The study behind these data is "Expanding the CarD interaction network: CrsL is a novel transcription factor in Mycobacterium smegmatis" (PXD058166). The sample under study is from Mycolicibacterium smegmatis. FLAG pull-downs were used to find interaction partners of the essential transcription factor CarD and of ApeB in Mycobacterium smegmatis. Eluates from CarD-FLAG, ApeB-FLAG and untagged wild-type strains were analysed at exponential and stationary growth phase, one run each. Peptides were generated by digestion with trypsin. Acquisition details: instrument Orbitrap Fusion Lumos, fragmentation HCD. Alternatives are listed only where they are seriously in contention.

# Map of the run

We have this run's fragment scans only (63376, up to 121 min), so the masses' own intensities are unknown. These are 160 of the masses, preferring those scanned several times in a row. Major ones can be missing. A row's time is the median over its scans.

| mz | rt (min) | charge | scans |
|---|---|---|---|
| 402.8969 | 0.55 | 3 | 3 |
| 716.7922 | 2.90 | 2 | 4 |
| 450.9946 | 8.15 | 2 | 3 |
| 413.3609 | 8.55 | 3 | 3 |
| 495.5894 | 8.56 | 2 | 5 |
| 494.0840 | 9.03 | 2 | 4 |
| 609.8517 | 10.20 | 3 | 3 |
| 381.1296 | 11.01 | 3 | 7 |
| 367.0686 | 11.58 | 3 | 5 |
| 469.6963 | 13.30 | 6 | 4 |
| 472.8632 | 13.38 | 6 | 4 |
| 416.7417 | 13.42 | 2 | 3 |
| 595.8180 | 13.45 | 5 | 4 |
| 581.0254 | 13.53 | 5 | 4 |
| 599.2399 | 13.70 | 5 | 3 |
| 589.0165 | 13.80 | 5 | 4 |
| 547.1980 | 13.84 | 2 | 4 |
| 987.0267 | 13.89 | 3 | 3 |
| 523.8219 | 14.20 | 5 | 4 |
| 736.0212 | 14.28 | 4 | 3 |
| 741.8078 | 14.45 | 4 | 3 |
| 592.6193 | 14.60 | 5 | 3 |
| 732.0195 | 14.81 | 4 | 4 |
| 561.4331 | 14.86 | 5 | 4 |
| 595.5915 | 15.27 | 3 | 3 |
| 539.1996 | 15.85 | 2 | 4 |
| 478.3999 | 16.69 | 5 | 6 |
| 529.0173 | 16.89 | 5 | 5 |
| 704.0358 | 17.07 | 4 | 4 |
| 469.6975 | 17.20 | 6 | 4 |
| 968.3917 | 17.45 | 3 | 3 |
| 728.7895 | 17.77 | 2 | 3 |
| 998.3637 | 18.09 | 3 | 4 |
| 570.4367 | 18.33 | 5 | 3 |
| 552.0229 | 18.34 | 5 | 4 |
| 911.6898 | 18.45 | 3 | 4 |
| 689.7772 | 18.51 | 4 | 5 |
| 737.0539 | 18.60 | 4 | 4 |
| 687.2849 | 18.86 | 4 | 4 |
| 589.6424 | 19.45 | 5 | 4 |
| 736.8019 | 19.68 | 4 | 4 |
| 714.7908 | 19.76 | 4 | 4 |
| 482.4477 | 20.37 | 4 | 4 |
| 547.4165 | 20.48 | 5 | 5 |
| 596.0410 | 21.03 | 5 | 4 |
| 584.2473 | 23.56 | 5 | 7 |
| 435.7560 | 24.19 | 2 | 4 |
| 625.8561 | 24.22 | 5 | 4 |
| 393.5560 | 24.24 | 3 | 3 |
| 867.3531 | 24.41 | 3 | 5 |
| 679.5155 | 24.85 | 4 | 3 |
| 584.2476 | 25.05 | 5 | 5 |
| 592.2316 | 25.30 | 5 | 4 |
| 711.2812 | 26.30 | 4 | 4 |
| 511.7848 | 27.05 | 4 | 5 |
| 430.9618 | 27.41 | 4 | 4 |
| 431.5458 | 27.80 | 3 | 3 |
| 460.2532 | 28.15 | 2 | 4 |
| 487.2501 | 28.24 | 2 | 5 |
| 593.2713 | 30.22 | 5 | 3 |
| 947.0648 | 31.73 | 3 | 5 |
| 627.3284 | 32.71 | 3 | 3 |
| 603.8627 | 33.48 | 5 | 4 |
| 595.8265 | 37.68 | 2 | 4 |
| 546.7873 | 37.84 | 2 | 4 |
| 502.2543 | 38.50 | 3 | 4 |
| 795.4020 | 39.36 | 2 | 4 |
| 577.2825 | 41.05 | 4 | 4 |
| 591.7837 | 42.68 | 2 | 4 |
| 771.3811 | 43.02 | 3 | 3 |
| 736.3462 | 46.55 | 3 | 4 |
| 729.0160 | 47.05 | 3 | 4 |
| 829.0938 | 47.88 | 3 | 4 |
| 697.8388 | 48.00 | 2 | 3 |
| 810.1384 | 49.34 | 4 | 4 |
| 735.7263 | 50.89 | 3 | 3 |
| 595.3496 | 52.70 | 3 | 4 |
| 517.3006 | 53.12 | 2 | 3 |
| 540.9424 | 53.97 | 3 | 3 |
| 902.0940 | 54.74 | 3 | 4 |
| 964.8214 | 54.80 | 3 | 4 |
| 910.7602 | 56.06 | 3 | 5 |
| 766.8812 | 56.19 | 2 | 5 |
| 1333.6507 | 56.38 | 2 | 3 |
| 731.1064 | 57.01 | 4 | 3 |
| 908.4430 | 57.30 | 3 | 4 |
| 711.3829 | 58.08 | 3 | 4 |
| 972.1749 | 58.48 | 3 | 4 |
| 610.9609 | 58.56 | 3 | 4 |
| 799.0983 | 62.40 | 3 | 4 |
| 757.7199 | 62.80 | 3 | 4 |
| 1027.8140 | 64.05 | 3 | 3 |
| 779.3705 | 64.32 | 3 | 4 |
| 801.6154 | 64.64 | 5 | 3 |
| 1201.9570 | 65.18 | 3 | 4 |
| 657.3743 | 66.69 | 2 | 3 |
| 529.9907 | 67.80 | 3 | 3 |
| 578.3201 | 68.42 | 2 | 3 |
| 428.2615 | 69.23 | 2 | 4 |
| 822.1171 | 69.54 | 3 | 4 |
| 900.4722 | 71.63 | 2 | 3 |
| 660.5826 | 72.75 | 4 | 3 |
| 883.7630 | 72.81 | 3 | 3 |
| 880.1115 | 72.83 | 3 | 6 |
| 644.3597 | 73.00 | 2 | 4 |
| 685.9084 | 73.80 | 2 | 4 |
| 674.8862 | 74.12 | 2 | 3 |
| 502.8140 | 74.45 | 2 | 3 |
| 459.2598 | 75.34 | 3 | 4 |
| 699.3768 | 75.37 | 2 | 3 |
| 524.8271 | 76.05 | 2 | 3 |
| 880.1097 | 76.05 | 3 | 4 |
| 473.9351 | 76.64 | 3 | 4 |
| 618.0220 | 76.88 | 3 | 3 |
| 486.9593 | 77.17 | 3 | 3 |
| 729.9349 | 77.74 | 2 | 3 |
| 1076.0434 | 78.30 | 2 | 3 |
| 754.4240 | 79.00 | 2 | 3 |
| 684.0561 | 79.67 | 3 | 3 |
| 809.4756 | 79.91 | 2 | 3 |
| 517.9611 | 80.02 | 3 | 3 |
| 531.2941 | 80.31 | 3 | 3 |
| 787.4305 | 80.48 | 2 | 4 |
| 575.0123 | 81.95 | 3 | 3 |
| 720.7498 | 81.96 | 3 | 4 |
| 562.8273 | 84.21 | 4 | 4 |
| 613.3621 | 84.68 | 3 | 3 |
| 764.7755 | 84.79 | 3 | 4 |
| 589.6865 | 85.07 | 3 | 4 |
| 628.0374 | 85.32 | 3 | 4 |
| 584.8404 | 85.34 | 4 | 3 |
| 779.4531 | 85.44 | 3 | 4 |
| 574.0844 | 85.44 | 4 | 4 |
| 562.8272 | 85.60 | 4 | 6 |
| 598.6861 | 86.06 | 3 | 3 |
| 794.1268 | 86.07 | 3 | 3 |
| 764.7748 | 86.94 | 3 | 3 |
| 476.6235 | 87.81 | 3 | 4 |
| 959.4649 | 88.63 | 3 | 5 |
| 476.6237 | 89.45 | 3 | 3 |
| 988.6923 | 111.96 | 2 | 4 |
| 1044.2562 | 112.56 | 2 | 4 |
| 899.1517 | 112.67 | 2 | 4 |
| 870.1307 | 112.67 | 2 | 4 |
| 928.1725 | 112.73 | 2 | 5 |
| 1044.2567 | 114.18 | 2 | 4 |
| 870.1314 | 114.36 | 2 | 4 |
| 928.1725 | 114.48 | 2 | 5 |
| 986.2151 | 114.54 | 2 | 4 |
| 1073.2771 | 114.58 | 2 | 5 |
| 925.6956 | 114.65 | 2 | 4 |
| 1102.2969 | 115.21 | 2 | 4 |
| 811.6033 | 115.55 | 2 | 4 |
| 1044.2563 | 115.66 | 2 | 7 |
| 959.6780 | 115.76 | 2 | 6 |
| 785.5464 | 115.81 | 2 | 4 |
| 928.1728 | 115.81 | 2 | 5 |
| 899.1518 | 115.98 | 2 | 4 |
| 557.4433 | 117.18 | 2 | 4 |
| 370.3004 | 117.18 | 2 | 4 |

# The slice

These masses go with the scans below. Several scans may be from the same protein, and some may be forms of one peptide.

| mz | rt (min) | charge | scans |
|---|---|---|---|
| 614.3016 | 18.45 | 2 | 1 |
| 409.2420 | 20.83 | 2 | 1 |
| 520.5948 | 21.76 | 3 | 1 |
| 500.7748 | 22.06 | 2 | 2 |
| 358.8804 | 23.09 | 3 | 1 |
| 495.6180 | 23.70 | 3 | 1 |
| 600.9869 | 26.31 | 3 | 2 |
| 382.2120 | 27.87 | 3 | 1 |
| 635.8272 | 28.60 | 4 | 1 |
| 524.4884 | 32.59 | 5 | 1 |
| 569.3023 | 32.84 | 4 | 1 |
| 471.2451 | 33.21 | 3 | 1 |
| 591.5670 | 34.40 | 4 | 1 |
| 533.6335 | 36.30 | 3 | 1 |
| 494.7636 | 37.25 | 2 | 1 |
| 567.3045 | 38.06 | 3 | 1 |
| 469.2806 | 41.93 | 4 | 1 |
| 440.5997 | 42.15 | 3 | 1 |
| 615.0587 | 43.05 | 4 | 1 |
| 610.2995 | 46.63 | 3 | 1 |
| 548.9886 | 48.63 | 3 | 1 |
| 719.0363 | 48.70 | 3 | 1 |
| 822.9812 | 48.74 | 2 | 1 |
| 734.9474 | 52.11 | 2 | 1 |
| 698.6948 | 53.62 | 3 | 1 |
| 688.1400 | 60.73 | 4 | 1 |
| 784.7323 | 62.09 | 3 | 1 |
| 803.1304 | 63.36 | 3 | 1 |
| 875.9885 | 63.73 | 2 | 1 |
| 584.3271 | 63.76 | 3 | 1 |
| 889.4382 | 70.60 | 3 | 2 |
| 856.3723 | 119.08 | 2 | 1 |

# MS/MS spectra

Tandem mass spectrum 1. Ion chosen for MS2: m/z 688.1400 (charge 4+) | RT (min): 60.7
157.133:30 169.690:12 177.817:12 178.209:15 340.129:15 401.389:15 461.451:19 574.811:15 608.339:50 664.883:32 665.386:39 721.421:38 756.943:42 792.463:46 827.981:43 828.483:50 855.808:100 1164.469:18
Best hit: ALTGRPGVNQTAAALLSQTVGLLRGER
How sure: 90%
Source protein: ATP synthase subunit b-delta (atpFH, A0R203)
Peak labels:
157.133  a(2)
574.811  b(12)-H2O²⁺
608.339  y(11)²⁺
664.883  y(12)²⁺
665.386  y(12)²⁺ 13C
721.421  y(13)²⁺
756.943  y(14)²⁺
792.463  y(15)²⁺
827.981  y(16)²⁺
828.483  y(16)²⁺ 13C
855.808  y(25)³⁺

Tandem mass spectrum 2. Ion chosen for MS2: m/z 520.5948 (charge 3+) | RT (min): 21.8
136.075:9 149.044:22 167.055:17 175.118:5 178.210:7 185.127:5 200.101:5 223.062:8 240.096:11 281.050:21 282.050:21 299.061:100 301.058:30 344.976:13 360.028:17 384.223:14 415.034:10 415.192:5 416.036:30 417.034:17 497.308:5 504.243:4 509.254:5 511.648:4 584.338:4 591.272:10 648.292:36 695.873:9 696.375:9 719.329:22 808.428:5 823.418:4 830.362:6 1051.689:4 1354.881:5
Best hit: IAAQLSEQAGSEAER
How sure: 99%
Source protein: ATP synthase subunit b-delta (atpFH, A0R203)
Peak labels:
175.118  y(1)
185.127  b(2)
384.223  b(4)
415.192  y(8)-H2O²⁺
497.308  b(5)
504.243  y(4)
584.338  b(6)
591.272  y(5)
648.292  y(6)
719.329  y(7)
830.362  y(8)-NH3

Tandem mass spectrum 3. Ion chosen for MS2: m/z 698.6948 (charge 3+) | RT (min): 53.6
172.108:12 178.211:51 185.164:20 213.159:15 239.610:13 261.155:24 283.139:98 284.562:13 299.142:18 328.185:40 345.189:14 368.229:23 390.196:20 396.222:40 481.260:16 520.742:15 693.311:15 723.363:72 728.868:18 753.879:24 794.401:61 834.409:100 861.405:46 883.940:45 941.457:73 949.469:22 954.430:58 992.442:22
Best hit: LVDVPDLGYFATDRPYPR
How sure: 60%
Source protein: Carboxylic acid reductase (car, A0QWI7), if the peptide is right
Peak labels:
185.164  a(2)
213.159  b(2)
328.185  b(3)
834.409  y(14)²⁺
883.940  y(15)²⁺
941.457  y(16)²⁺

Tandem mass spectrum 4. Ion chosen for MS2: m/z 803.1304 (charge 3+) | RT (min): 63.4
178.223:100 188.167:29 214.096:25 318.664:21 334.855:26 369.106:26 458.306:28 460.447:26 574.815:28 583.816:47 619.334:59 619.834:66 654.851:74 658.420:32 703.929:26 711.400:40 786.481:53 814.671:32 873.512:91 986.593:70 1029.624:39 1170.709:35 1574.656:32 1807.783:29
Best hit: ALTGRPGVNQTAAALLSQTVGLLR
How sure: 90%
Source protein: ATP synthase subunit b-delta (atpFH, A0R203)
Peak labels:
458.306  y(4)
574.815  b(12)-H2O²⁺
583.816  b(12)²⁺
619.334  b(13)²⁺
619.834  b(13)²⁺ 13C
654.851  b(14)²⁺
658.420  y(6)
711.400  b(15)²⁺
786.481  y(7)
873.512  y(8)
986.593  y(9)
1170.709  y(11)

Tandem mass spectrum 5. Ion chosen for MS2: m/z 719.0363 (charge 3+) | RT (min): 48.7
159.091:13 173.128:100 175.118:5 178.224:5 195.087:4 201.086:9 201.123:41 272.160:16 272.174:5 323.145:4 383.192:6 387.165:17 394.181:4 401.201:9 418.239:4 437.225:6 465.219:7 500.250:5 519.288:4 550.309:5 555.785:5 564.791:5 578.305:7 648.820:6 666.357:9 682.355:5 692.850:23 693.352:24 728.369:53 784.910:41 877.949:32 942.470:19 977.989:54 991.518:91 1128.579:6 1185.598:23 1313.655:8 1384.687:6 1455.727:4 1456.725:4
Best hit: TVAEWLAAQGHPVEFTTAAR
How sure: 99%
Source protein: glycine oxidase (thiO, I7F6N2)
Peak labels:
159.091  imm W
173.128  a(2)
175.118  y(1)
195.087  int(GH)
201.086  int(AE)
201.123  b(2)
272.160  b(3)
323.145  int(QGH)
383.192  b(4)-H2O
387.165  int(AEW)
394.181  int(AQGH)
401.201  b(4)
418.239  y(4)
500.250  int(AEWL)
519.288  y(5)
555.785  y(10)-H2O²⁺
564.791  y(10)²⁺
648.820  y(12)-NH3²⁺
666.357  y(6)
682.355  b(6)-H2O
692.850  y(13)²⁺
693.352  y(13)²⁺ 13C
728.369  y(14)²⁺
784.910  y(15)²⁺
877.949  y(16)²⁺
942.470  y(17)²⁺
977.989  y(18)²⁺
991.518  y(9)
1128.579  y(10)
1185.598  y(11)
1313.655  y(12)
1384.687  y(13)
1455.727  y(14)
1456.725  y(14) 13C

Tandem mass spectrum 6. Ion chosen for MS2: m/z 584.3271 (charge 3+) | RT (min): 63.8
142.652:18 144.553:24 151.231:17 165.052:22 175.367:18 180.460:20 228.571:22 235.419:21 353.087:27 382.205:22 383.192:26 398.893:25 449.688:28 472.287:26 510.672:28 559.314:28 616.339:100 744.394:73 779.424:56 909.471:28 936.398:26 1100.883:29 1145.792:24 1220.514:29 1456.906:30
Best hit: TPLGDILSPLQGSPLSR
How sure: 90%
Source protein: Alpha/beta hydrolase fold (MSMEG_2777, A0QW20)
Peak labels:
383.192  int(PLGD)
472.287  y(4)
559.314  y(5)
616.339  y(6)
744.394  y(7)
779.424  b(8)-H2O

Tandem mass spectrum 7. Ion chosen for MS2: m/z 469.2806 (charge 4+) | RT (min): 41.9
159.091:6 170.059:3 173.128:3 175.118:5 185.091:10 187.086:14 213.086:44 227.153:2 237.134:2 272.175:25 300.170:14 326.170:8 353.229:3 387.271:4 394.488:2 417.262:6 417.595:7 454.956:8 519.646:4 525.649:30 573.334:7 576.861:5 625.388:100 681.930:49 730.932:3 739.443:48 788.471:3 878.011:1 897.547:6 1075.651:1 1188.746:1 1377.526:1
Best hit: LWPDLPVRPVKGEVLR
How sure: 99%
Source protein: glycine oxidase (thiO, I7F6N2)
Peak labels:
159.091  imm W
175.118  y(1)
185.091  int(PD-CO)
213.086  int(PD)
272.175  a(2)
300.170  b(2)
326.170  int(PDL)
353.229  int(PVR)
387.271  y(3)
394.488  y(14)⁴⁺
417.262  y(11)³⁺
417.595  y(11)³⁺ 13C
454.956  y(12)³⁺
525.649  y(14)³⁺
573.334  y(5)
576.861  y(10)²⁺
625.388  y(11)²⁺
681.930  y(12)²⁺
730.932  y(13)-NH3²⁺
739.443  y(13)²⁺
897.547  y(8)

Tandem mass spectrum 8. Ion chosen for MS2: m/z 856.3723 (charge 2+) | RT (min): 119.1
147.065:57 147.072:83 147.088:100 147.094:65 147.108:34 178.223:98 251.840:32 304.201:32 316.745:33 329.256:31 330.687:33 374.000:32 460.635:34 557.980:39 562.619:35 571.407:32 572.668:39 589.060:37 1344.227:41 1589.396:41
Best hit: none found

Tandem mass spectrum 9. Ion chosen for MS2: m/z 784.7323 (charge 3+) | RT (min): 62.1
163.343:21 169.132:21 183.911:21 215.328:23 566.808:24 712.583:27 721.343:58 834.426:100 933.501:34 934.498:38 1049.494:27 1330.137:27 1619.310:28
Best hit: FLSELEQMAPSSVVIDTAATSR
How sure: 60%
Source protein: ATP synthase subunit b-delta (atpFH, A0R203), if the peptide is right
Peak labels:
721.343  y(7)
834.426  y(8)
933.501  y(9)
934.498  y(9) 13C
1049.494  b(9)

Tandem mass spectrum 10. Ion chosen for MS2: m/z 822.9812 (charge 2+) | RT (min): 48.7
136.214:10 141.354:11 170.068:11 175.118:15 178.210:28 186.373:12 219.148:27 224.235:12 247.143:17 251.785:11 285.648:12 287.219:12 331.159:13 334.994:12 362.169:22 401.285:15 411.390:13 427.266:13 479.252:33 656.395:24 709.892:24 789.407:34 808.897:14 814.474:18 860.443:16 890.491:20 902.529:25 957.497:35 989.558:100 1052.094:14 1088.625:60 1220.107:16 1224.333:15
Best hit: LLSDKVSATTLDLLR
How sure: 99%
Source protein: ATP synthase subunit b-delta (atpFH, A0R203)
Peak labels:
175.118  y(1)
331.159  int(SDK)
401.285  y(3)
656.395  b(6)
709.892  y(13)²⁺
902.529  y(8)
989.558  y(9)
1088.625  y(10)

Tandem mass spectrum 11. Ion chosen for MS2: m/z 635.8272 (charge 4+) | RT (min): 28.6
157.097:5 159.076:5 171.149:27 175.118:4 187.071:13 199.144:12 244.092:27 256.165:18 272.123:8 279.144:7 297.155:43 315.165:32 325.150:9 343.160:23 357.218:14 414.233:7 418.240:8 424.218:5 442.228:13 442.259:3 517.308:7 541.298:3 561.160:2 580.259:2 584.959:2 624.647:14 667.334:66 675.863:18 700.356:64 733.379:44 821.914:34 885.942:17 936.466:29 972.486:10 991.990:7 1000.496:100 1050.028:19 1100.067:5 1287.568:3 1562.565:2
Best hit: ADGVVVGATQYEHGRDTAPVVSGVR
How sure: 99%
Source protein: glycine oxidase (thiO, I7F6N2)
Peak labels:
157.097  int(GV)
159.076  a(2)
171.149  int(VV-CO)
175.118  y(1)
187.071  b(2)
199.144  int(VV)
244.092  b(3)
256.165  int(GVV)
272.123  int(DGV)
315.165  a(4)
325.150  b(4)-H2O
343.160  b(4)
357.218  y(7)²⁺
414.233  a(5)
418.240  y(4)
424.218  b(5)-H2O
442.228  b(5)
517.308  y(5)
541.298  b(6)
624.647  y(17)³⁺
667.334  y(19)³⁺
675.863  y(13)²⁺
700.356  y(20)³⁺
733.379  y(21)³⁺
821.914  y(15)²⁺
885.942  y(16)²⁺
936.466  y(17)²⁺
991.990  y(19)-NH3²⁺
1000.496  y(19)²⁺
1050.028  y(20)²⁺

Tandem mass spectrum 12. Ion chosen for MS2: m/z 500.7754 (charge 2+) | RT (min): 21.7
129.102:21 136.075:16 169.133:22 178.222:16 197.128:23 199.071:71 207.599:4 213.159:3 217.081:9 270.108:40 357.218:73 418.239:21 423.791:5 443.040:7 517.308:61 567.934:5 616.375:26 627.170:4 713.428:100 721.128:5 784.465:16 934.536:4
Relative to scan 11, this peptide measures about 1539.74 Da lighter. Recurring here: scan 11's y(4), y(5) and y(7)²⁺.
Best hit: DTAPVVSGVR
How sure: 99%
Source protein: glycine oxidase (thiO, I7F6N2)
Peak labels:
169.133  int(PV-CO)
197.128  int(PV)
199.071  b(2)-H2O
217.081  b(2)
270.108  b(3)-H2O
357.218  y(7)²⁺
418.239  y(4)
517.308  y(5)
616.375  y(6)
713.428  y(7)
784.465  y(8)

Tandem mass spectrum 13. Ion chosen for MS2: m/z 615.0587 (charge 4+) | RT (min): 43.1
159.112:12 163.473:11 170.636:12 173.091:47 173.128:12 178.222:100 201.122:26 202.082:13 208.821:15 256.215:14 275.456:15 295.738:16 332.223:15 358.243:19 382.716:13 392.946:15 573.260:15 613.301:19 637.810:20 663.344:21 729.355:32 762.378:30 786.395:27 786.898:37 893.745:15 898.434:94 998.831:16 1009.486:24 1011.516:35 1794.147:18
Best hit: TAVSNRWSTESNLIDAVEHTAR
How sure: 90%
Source protein: ATP synthase subunit b-delta (atpFH, A0R203)
Peak labels:
173.091  b(2)
613.301  y(5)
663.344  y(12)²⁺
729.355  y(19)³⁺
762.378  y(20)³⁺
898.434  y(8)
1011.516  y(9)

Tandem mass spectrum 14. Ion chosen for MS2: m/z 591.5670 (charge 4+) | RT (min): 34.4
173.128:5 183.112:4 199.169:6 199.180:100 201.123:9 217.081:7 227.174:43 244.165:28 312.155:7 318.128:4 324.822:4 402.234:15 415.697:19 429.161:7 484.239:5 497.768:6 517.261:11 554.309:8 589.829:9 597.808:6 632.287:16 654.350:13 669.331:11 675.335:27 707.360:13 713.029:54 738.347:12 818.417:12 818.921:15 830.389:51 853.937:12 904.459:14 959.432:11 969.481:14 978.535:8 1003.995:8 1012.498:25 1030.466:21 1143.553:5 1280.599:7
Best hit: LLLSETALNKHLAEPTDDSAPK
How sure: 99%
Source protein: ATP synthase subunit b-delta (atpFH, A0R203)
Peak labels:
173.128  int(LS-CO)
183.112  int(LS-H2O)
199.180  a(2)
201.123  int(LS)
217.081  int(SE)
227.174  b(2)
244.165  y(2)
318.128  int(SET)
402.234  y(4)
415.697  y(8)²⁺
429.161  int(PTDD)
517.261  y(5)
632.287  y(6)
675.335  y(19)³⁺
707.360  b(20)³⁺
713.029  y(20)³⁺
818.417  y(15)²⁺
818.921  y(15)²⁺ 13C
830.389  y(8)
853.937  y(16)²⁺
904.459  y(17)²⁺
959.432  y(9)
1012.498  y(19)²⁺
1030.466  y(10)
1143.553  y(11)
1280.599  y(12)

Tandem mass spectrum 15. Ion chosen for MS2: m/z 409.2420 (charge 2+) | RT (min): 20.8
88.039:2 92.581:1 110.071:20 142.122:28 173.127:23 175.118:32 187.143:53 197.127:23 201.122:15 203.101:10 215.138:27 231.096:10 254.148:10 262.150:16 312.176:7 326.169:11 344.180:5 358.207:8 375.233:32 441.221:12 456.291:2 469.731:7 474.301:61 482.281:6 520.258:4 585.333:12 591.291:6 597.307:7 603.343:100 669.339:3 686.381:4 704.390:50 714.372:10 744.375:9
Best hit: LTEVLSR
How sure: 99%
Source protein: ATP synthase subunit b-delta (atpFH, A0R203)
Peak labels:
173.127  int(LS-CO)
175.118  y(1)
187.143  a(2)
197.127  b(2)-H2O
201.122  int(LS)
203.101  int(TE-CO)
215.138  b(2)
231.096  int(TE)
262.150  y(2)
326.169  b(3)-H2O
344.180  b(3)
358.207  y(3)-NH3
375.233  y(3)
456.291  y(4)-H2O
474.301  y(4)
585.333  y(5)-H2O
603.343  y(5)
686.381  y(6)-H2O
704.390  y(6)

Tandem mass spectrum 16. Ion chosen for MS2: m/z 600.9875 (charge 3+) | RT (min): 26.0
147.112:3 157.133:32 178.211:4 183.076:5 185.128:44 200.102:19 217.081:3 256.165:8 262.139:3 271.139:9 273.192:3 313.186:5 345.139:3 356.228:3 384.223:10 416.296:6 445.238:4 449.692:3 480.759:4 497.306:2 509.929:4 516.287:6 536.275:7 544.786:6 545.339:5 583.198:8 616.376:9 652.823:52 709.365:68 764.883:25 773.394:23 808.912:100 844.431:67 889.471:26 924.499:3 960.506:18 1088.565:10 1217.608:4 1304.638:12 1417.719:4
Against scan 2, the neutral mass is about 241.18 Da heavier. Recurring here: that scan's b(2), b(4) and b(5). Moved by the same mass: that scan's y(1) to 416.296 (y(3) here), y(6) to 889.471 (y(8) here), y(7) to 960.506 (y(9) here).
Best hit: IAAQLSEQAGSEAERIK
How sure: 99%
Source protein: ATP synthase subunit b-delta (atpFH, A0R203)
Peak labels:
147.112  y(1)
157.133  a(2)
185.128  b(2)
200.102  int(AQ)
217.081  int(SE)
256.165  b(3)
271.139  int(AAQ)
313.186  int(AQL)
345.139  int(SEQ)
356.228  a(4)
384.223  b(4)
416.296  y(3)
445.238  y(8)²⁺
480.759  y(9)²⁺
497.306  b(5)
536.275  y(10)-NH3²⁺
544.786  y(10)²⁺
545.339  y(4)
616.376  y(5)
652.823  y(12)²⁺
709.365  y(13)²⁺
764.883  y(14)-NH3²⁺
773.394  y(14)²⁺
808.912  y(15)²⁺
844.431  y(16)²⁺
889.471  y(8)
960.506  y(9)
1088.565  y(10)
1217.608  y(11)
1304.638  y(12)
1417.719  y(13)

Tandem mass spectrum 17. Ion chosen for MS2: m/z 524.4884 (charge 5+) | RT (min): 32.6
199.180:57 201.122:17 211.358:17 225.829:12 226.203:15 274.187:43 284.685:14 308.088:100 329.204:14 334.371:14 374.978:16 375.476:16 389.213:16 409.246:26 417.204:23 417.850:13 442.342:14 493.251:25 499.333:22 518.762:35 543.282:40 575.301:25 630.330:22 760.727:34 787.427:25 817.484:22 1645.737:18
Best hit: LLLSETALNKHLAEPTDDSAPKVR
How sure: 60%
Source protein: ATP synthase subunit b-delta (atpFH, A0R203), if the peptide is right
Peak labels:
199.180  a(2)
274.187  y(2)
329.204  y(6)²⁺
499.333  y(4)
543.282  y(10)²⁺

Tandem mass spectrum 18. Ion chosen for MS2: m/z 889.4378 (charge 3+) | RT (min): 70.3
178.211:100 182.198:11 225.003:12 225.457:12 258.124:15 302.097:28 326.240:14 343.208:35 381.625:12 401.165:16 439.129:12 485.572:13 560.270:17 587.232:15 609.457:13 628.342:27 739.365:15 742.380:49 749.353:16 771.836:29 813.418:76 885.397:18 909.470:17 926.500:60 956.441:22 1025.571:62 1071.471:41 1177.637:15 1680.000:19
Best hit: WAGQVDDLADVDADAVVIANGIDAPR
How sure: 90%
Source protein: glycine oxidase (thiO, I7F6N2)
Peak labels:
258.124  b(2)
302.097  int(DAD)
343.208  y(3)
401.165  int(ADVD)
628.342  y(6)
742.380  y(7)
813.418  y(8)
885.397  b(8)
909.470  y(9)-NH3
926.500  y(9)
956.441  b(9)
1025.571  y(10)
1071.471  b(10)

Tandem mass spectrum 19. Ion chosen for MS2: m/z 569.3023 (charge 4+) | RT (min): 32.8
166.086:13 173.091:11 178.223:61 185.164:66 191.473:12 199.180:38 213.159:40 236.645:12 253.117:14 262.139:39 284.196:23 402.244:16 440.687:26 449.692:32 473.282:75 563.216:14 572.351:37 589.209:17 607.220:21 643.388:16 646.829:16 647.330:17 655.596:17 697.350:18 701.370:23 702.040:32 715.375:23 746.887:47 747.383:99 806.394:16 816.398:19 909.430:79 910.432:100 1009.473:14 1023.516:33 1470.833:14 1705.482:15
Best hit: TASLRPFSNKEEAEAAVANIR
How sure: 90%
Source protein: Glutamine-binding lipoprotein GlnH (glnH, I7G2D9)
Peak labels:
173.091  b(2)
402.244  y(3)
473.282  y(4)
572.351  y(5)
643.388  y(6)
701.370  y(19)³⁺
816.398  b(15)²⁺

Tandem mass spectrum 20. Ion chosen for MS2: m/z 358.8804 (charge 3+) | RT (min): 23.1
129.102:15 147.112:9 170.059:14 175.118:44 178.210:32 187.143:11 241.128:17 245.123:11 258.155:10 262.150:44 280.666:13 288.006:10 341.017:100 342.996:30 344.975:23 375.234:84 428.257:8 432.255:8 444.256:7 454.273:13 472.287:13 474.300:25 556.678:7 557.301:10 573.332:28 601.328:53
Compared with scan 15, the neutral mass is about 257.15 Da heavier. Recurring here: that scan's y(1), y(2), y(3) and y(4). Moved by the same mass: scan 15's b(2) to 472.287 (b(4) here), b(3) to 601.328 (b(5) here).
Best hit: TRLTEVLSR
How sure: 99%
Source protein: ATP synthase subunit b-delta (atpFH, A0R203)
Peak labels:
175.118  y(1)
241.128  b(2)-NH3
245.123  y(2)-NH3
258.155  b(2)
262.150  y(2)
375.234  y(3)
454.273  b(4)-H2O
472.287  b(4)
474.300  y(4)
573.332  a(5)
601.328  b(5)

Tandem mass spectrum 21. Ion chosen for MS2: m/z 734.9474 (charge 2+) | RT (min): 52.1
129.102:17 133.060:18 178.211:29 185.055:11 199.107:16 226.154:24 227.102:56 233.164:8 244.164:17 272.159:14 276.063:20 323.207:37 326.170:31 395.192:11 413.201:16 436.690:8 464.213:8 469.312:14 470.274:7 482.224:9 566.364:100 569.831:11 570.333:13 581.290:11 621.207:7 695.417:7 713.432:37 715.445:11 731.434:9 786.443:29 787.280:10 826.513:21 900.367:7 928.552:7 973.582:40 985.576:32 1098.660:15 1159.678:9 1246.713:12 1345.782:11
Best hit: TVAVIGGGVIGLSVAR
How sure: 85%
Source protein: glycine oxidase (thiO, I7F6N2)
Peak labels:
244.164  a(3)
272.159  b(3)
715.445  y(7)
928.552  y(10)
985.576  y(11)
1098.660  y(12)

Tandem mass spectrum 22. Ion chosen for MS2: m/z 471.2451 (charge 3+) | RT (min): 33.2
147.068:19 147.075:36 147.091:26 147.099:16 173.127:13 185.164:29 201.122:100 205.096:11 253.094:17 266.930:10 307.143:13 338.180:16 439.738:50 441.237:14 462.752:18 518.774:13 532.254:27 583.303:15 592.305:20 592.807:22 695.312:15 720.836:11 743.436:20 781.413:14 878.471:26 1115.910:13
Best hit: DIFGTPSKVEYR
How sure: 90%
Source protein: Glutamine-binding lipoprotein GlnH (glnH, I7G2D9)
Peak labels:
201.122  a(2)
205.096  int(FG)
338.180  y(2)
439.738  y(7)²⁺
518.774  y(9)²⁺
583.303  y(10)-H2O²⁺
592.305  y(10)²⁺
592.807  y(10)²⁺ 13C
781.413  y(6)
878.471  y(7)

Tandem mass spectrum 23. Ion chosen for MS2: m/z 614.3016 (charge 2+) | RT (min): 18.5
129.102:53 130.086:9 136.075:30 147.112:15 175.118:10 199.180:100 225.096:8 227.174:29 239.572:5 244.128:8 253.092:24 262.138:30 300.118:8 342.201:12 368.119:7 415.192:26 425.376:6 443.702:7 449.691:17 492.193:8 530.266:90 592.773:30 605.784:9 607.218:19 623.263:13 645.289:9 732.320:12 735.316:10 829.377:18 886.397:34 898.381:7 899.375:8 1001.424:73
Best hit: LIDGPSDPNSGR
How sure: 99%
Source protein: Alpha/beta hydrolase fold (MSMEG_2777, A0QW20)
Peak labels:
175.118  y(1)
199.180  a(2)
227.174  b(2)
300.118  int(PSD)
342.201  b(3)
415.192  y(8)²⁺
443.702  y(9)²⁺
530.266  y(5)
605.784  prec-NH3²⁺
645.289  y(6)
732.320  y(7)
829.377  y(8)
886.397  y(9)
1001.424  y(10)

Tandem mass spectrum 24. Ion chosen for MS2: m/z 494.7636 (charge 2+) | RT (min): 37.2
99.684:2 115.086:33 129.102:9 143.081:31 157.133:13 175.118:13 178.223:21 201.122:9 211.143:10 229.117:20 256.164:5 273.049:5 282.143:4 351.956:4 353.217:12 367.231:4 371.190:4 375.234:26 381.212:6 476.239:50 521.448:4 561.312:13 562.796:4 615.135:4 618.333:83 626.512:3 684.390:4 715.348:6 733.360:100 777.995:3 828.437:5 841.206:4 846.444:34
Best hit: AALDGWTVR
How sure: 99%
Source protein: glycine oxidase (thiO, I7F6N2)
Peak labels:
115.086  a(2)
143.081  b(2)
175.118  y(1)
201.122  int(TV)
229.117  int(LD)
256.164  b(3)
371.190  b(4)
375.234  y(3)
561.312  y(4)
618.333  y(5)
733.360  y(6)
828.437  y(7)-H2O
846.444  y(7)

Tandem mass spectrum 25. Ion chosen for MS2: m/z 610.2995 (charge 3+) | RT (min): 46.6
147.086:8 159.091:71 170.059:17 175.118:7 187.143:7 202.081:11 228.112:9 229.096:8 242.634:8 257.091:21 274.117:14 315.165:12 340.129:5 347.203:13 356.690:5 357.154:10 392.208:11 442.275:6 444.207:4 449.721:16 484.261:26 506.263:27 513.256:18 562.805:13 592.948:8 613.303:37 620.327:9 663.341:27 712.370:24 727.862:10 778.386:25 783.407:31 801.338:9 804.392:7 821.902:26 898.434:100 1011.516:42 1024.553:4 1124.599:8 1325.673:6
Compared with scan 13, the neutral mass is about 628.33 Da lighter. Recurring here: that scan's y(5), y(8), y(9) and y(12)²⁺.
Best hit: WSTESNLIDAVEHTAR
How sure: 99%
Source protein: ATP synthase subunit b-delta (atpFH, A0R203)
Peak labels:
159.091  imm W
175.118  y(1)
202.081  int(SN)
242.634  y(4)²⁺
274.117  b(2)
315.165  int(SNL)
347.203  y(3)
356.690  y(6)²⁺
357.154  b(3)-H2O
392.208  y(7)²⁺
444.207  int(ESNL)
449.721  y(8)²⁺
484.261  y(4)
506.263  y(9)²⁺
562.805  y(10)²⁺
613.303  y(5)
663.341  y(12)²⁺
712.370  y(6)
727.862  y(13)²⁺
778.386  y(14)²⁺
783.407  y(7)
801.338  b(7)-NH3
821.902  y(15)²⁺
898.434  y(8)
1011.516  y(9)
1124.599  y(10)
1325.673  y(12)

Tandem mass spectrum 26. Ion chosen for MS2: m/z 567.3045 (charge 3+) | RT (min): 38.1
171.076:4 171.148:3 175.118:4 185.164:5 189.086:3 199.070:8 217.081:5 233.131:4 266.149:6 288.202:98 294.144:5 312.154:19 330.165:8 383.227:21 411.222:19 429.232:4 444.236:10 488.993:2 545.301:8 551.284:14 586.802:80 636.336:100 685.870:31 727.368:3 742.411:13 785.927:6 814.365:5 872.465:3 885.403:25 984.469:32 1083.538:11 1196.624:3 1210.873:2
Best hit: ESLVVAVDRADAADLR
How sure: 99%
Source protein: glycine oxidase (thiO, I7F6N2)
Peak labels:
175.118  y(1)
189.086  a(2)
199.070  b(2)-H2O
217.081  b(2)
288.202  y(2)
312.154  b(3)-H2O
330.165  b(3)
411.222  b(4)-H2O
429.232  b(4)
444.236  y(8)²⁺
545.301  y(5)
551.284  y(10)²⁺
586.802  y(11)²⁺
636.336  y(12)²⁺
685.870  y(13)²⁺
742.411  y(14)²⁺
785.927  y(15)²⁺

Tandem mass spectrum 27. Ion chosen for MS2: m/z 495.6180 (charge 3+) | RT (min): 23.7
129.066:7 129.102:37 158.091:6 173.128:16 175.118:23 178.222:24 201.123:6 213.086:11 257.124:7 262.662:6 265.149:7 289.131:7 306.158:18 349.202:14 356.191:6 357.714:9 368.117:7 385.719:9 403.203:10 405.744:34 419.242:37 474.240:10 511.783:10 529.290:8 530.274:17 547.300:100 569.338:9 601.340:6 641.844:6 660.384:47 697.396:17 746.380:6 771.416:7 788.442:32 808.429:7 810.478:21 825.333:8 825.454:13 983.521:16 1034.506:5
Best hit: IKAQGAQQIQLMR
How sure: 95%
Source protein: ATP synthase subunit b-delta (atpFH, A0R203)
Peak labels:
129.066  int(GA)
158.091  y(1)-NH3
175.118  y(1)
257.124  int(QQ)
289.131  y(2)-NH3
306.158  y(2)
349.202  b(7)²⁺
419.242  y(3)
529.290  y(4)-H2O
530.274  y(4)-NH3
547.300  y(4)
569.338  b(6)
660.384  y(5)
697.396  b(7)
771.416  y(6)-NH3
788.442  y(6)
808.429  b(8)-NH3
825.454  b(8)

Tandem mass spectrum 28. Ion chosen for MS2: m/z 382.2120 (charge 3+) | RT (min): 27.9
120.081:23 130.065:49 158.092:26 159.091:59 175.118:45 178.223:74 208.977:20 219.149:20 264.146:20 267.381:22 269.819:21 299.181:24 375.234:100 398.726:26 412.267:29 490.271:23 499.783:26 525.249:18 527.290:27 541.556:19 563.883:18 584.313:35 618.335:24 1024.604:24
Relative to scan 24, the neutral mass is about 156.10 Da heavier. Shared peaks include scan 24's y(1), y(3) and y(5). Shifted by that mass: scan 24's b(2) to 299.181 (b(3) here), b(3) to 412.267 (b(4) here), b(4) to 527.290 (b(5) here).
Best hit: RAALDGWTVR
How sure: 99%
Source protein: glycine oxidase (thiO, I7F6N2)
Peak labels:
158.092  y(1)-NH3
159.091  imm W
175.118  y(1)
264.146  b(5)²⁺
299.181  b(3)
375.234  y(3)
412.267  b(4)
527.290  b(5)
584.313  b(6)
618.335  y(5)

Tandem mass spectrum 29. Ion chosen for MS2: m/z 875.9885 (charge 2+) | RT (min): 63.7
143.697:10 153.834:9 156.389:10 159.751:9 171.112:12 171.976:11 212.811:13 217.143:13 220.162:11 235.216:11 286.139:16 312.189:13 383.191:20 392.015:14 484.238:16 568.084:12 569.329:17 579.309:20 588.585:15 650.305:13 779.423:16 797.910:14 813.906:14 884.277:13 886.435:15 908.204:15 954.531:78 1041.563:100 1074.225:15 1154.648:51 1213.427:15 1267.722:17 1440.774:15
Best hit: TPLGDILSPLQGSPLSR
How sure: 90%
Source protein: Alpha/beta hydrolase fold (MSMEG_2777, A0QW20)
Peak labels:
171.112  a(2)
286.139  int(LGD)
312.189  b(3)
383.191  int(PLGD)
484.238  b(5)
579.309  b(6)-H2O
779.423  b(8)-H2O
954.531  y(9)
1041.563  y(10)
1154.648  y(11)
1267.722  y(12)

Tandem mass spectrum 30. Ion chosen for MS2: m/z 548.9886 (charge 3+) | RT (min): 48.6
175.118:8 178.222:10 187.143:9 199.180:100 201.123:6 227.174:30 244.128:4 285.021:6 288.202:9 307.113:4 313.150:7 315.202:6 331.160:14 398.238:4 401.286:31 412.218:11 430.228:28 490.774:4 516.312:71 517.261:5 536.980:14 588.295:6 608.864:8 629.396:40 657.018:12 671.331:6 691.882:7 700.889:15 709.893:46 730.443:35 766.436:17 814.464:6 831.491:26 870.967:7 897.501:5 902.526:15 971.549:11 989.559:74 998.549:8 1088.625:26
The same neutral mass as scan 10, in a different charge state and at about the same time. Recurring here: that scan's y(1), y(3), y(8), y(9), y(10) and y(13)²⁺.
Best hit: LLSDKVSATTLDLLR
How sure: 99%
Source protein: ATP synthase subunit b-delta (atpFH, A0R203)
Peak labels:
175.118  y(1)
199.180  a(2)
201.123  int(LS)
227.174  b(2)
244.128  int(DK)
288.202  y(2)
313.150  int(SDK-H2O)
315.202  y(5)²⁺
331.160  int(SDK)
401.286  y(3)
430.228  int(SDKV)
516.312  y(4)
608.864  y(11)²⁺
629.396  y(5)
700.889  y(13)-H2O²⁺
709.893  y(13)²⁺
730.443  y(6)
766.436  y(14)²⁺
814.464  b(8)
831.491  y(7)
897.501  b(9)-H2O
902.526  y(8)
971.549  y(9)-H2O
989.559  y(9)
998.549  b(10)-H2O
1088.625  y(10)

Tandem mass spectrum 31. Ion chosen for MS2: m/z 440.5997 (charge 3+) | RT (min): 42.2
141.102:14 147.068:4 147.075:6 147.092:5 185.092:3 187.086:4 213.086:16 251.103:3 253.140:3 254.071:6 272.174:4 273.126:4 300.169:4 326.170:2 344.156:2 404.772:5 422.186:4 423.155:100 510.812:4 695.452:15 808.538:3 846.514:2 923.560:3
Best hit: LWPDLPVRPVK
How sure: 90%
Source protein: glycine oxidase (thiO, I7F6N2)
Peak labels:
272.174  a(2)
300.169  b(2)
404.772  y(7)²⁺
510.812  y(9)²⁺
695.452  y(6)
808.538  y(7)
923.560  y(8)

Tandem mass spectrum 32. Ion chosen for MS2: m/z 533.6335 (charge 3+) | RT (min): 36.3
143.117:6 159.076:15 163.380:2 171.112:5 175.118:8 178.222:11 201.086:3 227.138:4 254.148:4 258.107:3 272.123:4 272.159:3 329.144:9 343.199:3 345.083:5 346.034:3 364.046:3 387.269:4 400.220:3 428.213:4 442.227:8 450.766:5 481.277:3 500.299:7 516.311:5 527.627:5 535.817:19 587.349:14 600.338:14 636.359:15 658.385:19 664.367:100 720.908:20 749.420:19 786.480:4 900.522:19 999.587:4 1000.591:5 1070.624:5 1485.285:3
Best hit: TGLGAEAVNKAAEIVR
How sure: 99%
Source protein: ATP synthase subunit b-delta (atpFH, A0R203)
Peak labels:
143.117  int(GL-CO)
159.076  b(2)
171.112  int(GL)
175.118  y(1)
201.086  int(AE)
254.148  b(3)-H2O
258.107  int(GAE)
272.123  int(AEA)
272.159  b(3)
329.144  int(GAEA)
387.269  y(3)
400.220  b(5)
450.766  y(8)²⁺
500.299  y(9)²⁺
516.311  y(4)
527.627  prec-H2O³⁺
535.817  y(10)²⁺
587.349  y(5)
600.338  y(11)²⁺
658.385  y(6)
664.367  y(13)²⁺
720.908  y(14)²⁺
749.420  y(15)²⁺
786.480  y(7)
900.522  y(8)
999.587  y(9)
1000.591  y(9) 13C
1070.624  y(10)

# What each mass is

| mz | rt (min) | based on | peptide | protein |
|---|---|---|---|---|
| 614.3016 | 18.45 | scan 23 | LIDGPSDPNSGR | Alpha/beta hydrolase fold (A0QW20) |
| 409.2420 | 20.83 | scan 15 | LTEVLSR | atpFH |
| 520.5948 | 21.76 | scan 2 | IAAQLSEQAGSEAER | atpFH |
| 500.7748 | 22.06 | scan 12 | DTAPVVSGVR | thiO |
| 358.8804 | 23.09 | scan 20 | TRLTEVLSR | atpFH |
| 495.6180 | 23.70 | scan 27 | IKAQGAQQIQLMR | atpFH |
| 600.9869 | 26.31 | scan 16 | IAAQLSEQAGSEAERIK | atpFH |
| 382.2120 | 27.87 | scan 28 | RAALDGWTVR | thiO |
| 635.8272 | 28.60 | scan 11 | ADGVVVGATQYEHGRDTAPVVSGVR | thiO |
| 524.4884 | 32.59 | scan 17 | LLLSETALNKHLAEPTDDSAPKVR (uncertain) | atpFH, if the peptide is right |
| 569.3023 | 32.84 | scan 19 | TASLRPFSNKEEAEAAVANIR | glnH |
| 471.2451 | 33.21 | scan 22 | DIFGTPSKVEYR | glnH |
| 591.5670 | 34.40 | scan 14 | LLLSETALNKHLAEPTDDSAPK | atpFH |
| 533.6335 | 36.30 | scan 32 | TGLGAEAVNKAAEIVR | atpFH |
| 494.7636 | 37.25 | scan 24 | AALDGWTVR | thiO |
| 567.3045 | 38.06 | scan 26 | ESLVVAVDRADAADLR | thiO |
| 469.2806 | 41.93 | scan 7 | LWPDLPVRPVKGEVLR | thiO |
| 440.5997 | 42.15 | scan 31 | LWPDLPVRPVK | thiO |
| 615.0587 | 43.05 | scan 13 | TAVSNRWSTESNLIDAVEHTAR | atpFH |
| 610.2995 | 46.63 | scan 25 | WSTESNLIDAVEHTAR | atpFH |
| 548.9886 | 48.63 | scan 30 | LLSDKVSATTLDLLR | atpFH |
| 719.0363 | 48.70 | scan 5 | TVAEWLAAQGHPVEFTTAAR | thiO |
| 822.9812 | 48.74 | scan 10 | LLSDKVSATTLDLLR | atpFH |
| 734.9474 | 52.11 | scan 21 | TVAVIGGGVIGLSVAR | thiO |
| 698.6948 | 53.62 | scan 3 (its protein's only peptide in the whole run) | LVDVPDLGYFATDRPYPR (uncertain) | car, if the peptide is right (rests on one peptide) |
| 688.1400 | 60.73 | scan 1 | ALTGRPGVNQTAAALLSQTVGLLRGER | atpFH |
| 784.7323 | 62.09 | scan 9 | FLSELEQMAPSSVVIDTAATSR (uncertain) | atpFH, if the peptide is right |
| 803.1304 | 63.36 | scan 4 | ALTGRPGVNQTAAALLSQTVGLLR | atpFH |
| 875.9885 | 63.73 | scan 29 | TPLGDILSPLQGSPLSR | Alpha/beta hydrolase fold (A0QW20) |
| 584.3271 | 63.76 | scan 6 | TPLGDILSPLQGSPLSR | Alpha/beta hydrolase fold (A0QW20) |
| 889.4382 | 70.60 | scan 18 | WAGQVDDLADVDADAVVIANGIDAPR | thiO |
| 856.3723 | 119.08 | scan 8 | unlabelled | - |

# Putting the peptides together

- Scans 1, 2, 4, 10, 13, 14, 15, 16, 20, 25, 27, 30 and 32: 12 peptides of ATP synthase subunit b-delta (atpFH, A0R203). These scans cover residues 83-110, 119-134, 212-233, 240-276, 330-356 and 391-399 of its 445 residues. Scans 9 and 17 may belong here too.
- Scans 5, 7, 11, 12, 18, 21, 24, 26, 28 and 31: 10 peptides of glycine oxidase (thiO, I7F6N2). These scans cover residues 12-37, 95-130, 172-213 and 243-267 of its 342 residues.
- Scans 6, 23 and 29: 2 peptides of Alpha/beta hydrolase fold (MSMEG_2777, A0QW20). These scans cover residues 161-177 and 245-256 of its 304 residues.
- Scans 19 and 22: 2 peptides of Glutamine-binding lipoprotein GlnH (glnH, I7G2D9). These scans cover residues 63-83 and 123-134 of its 322 residues.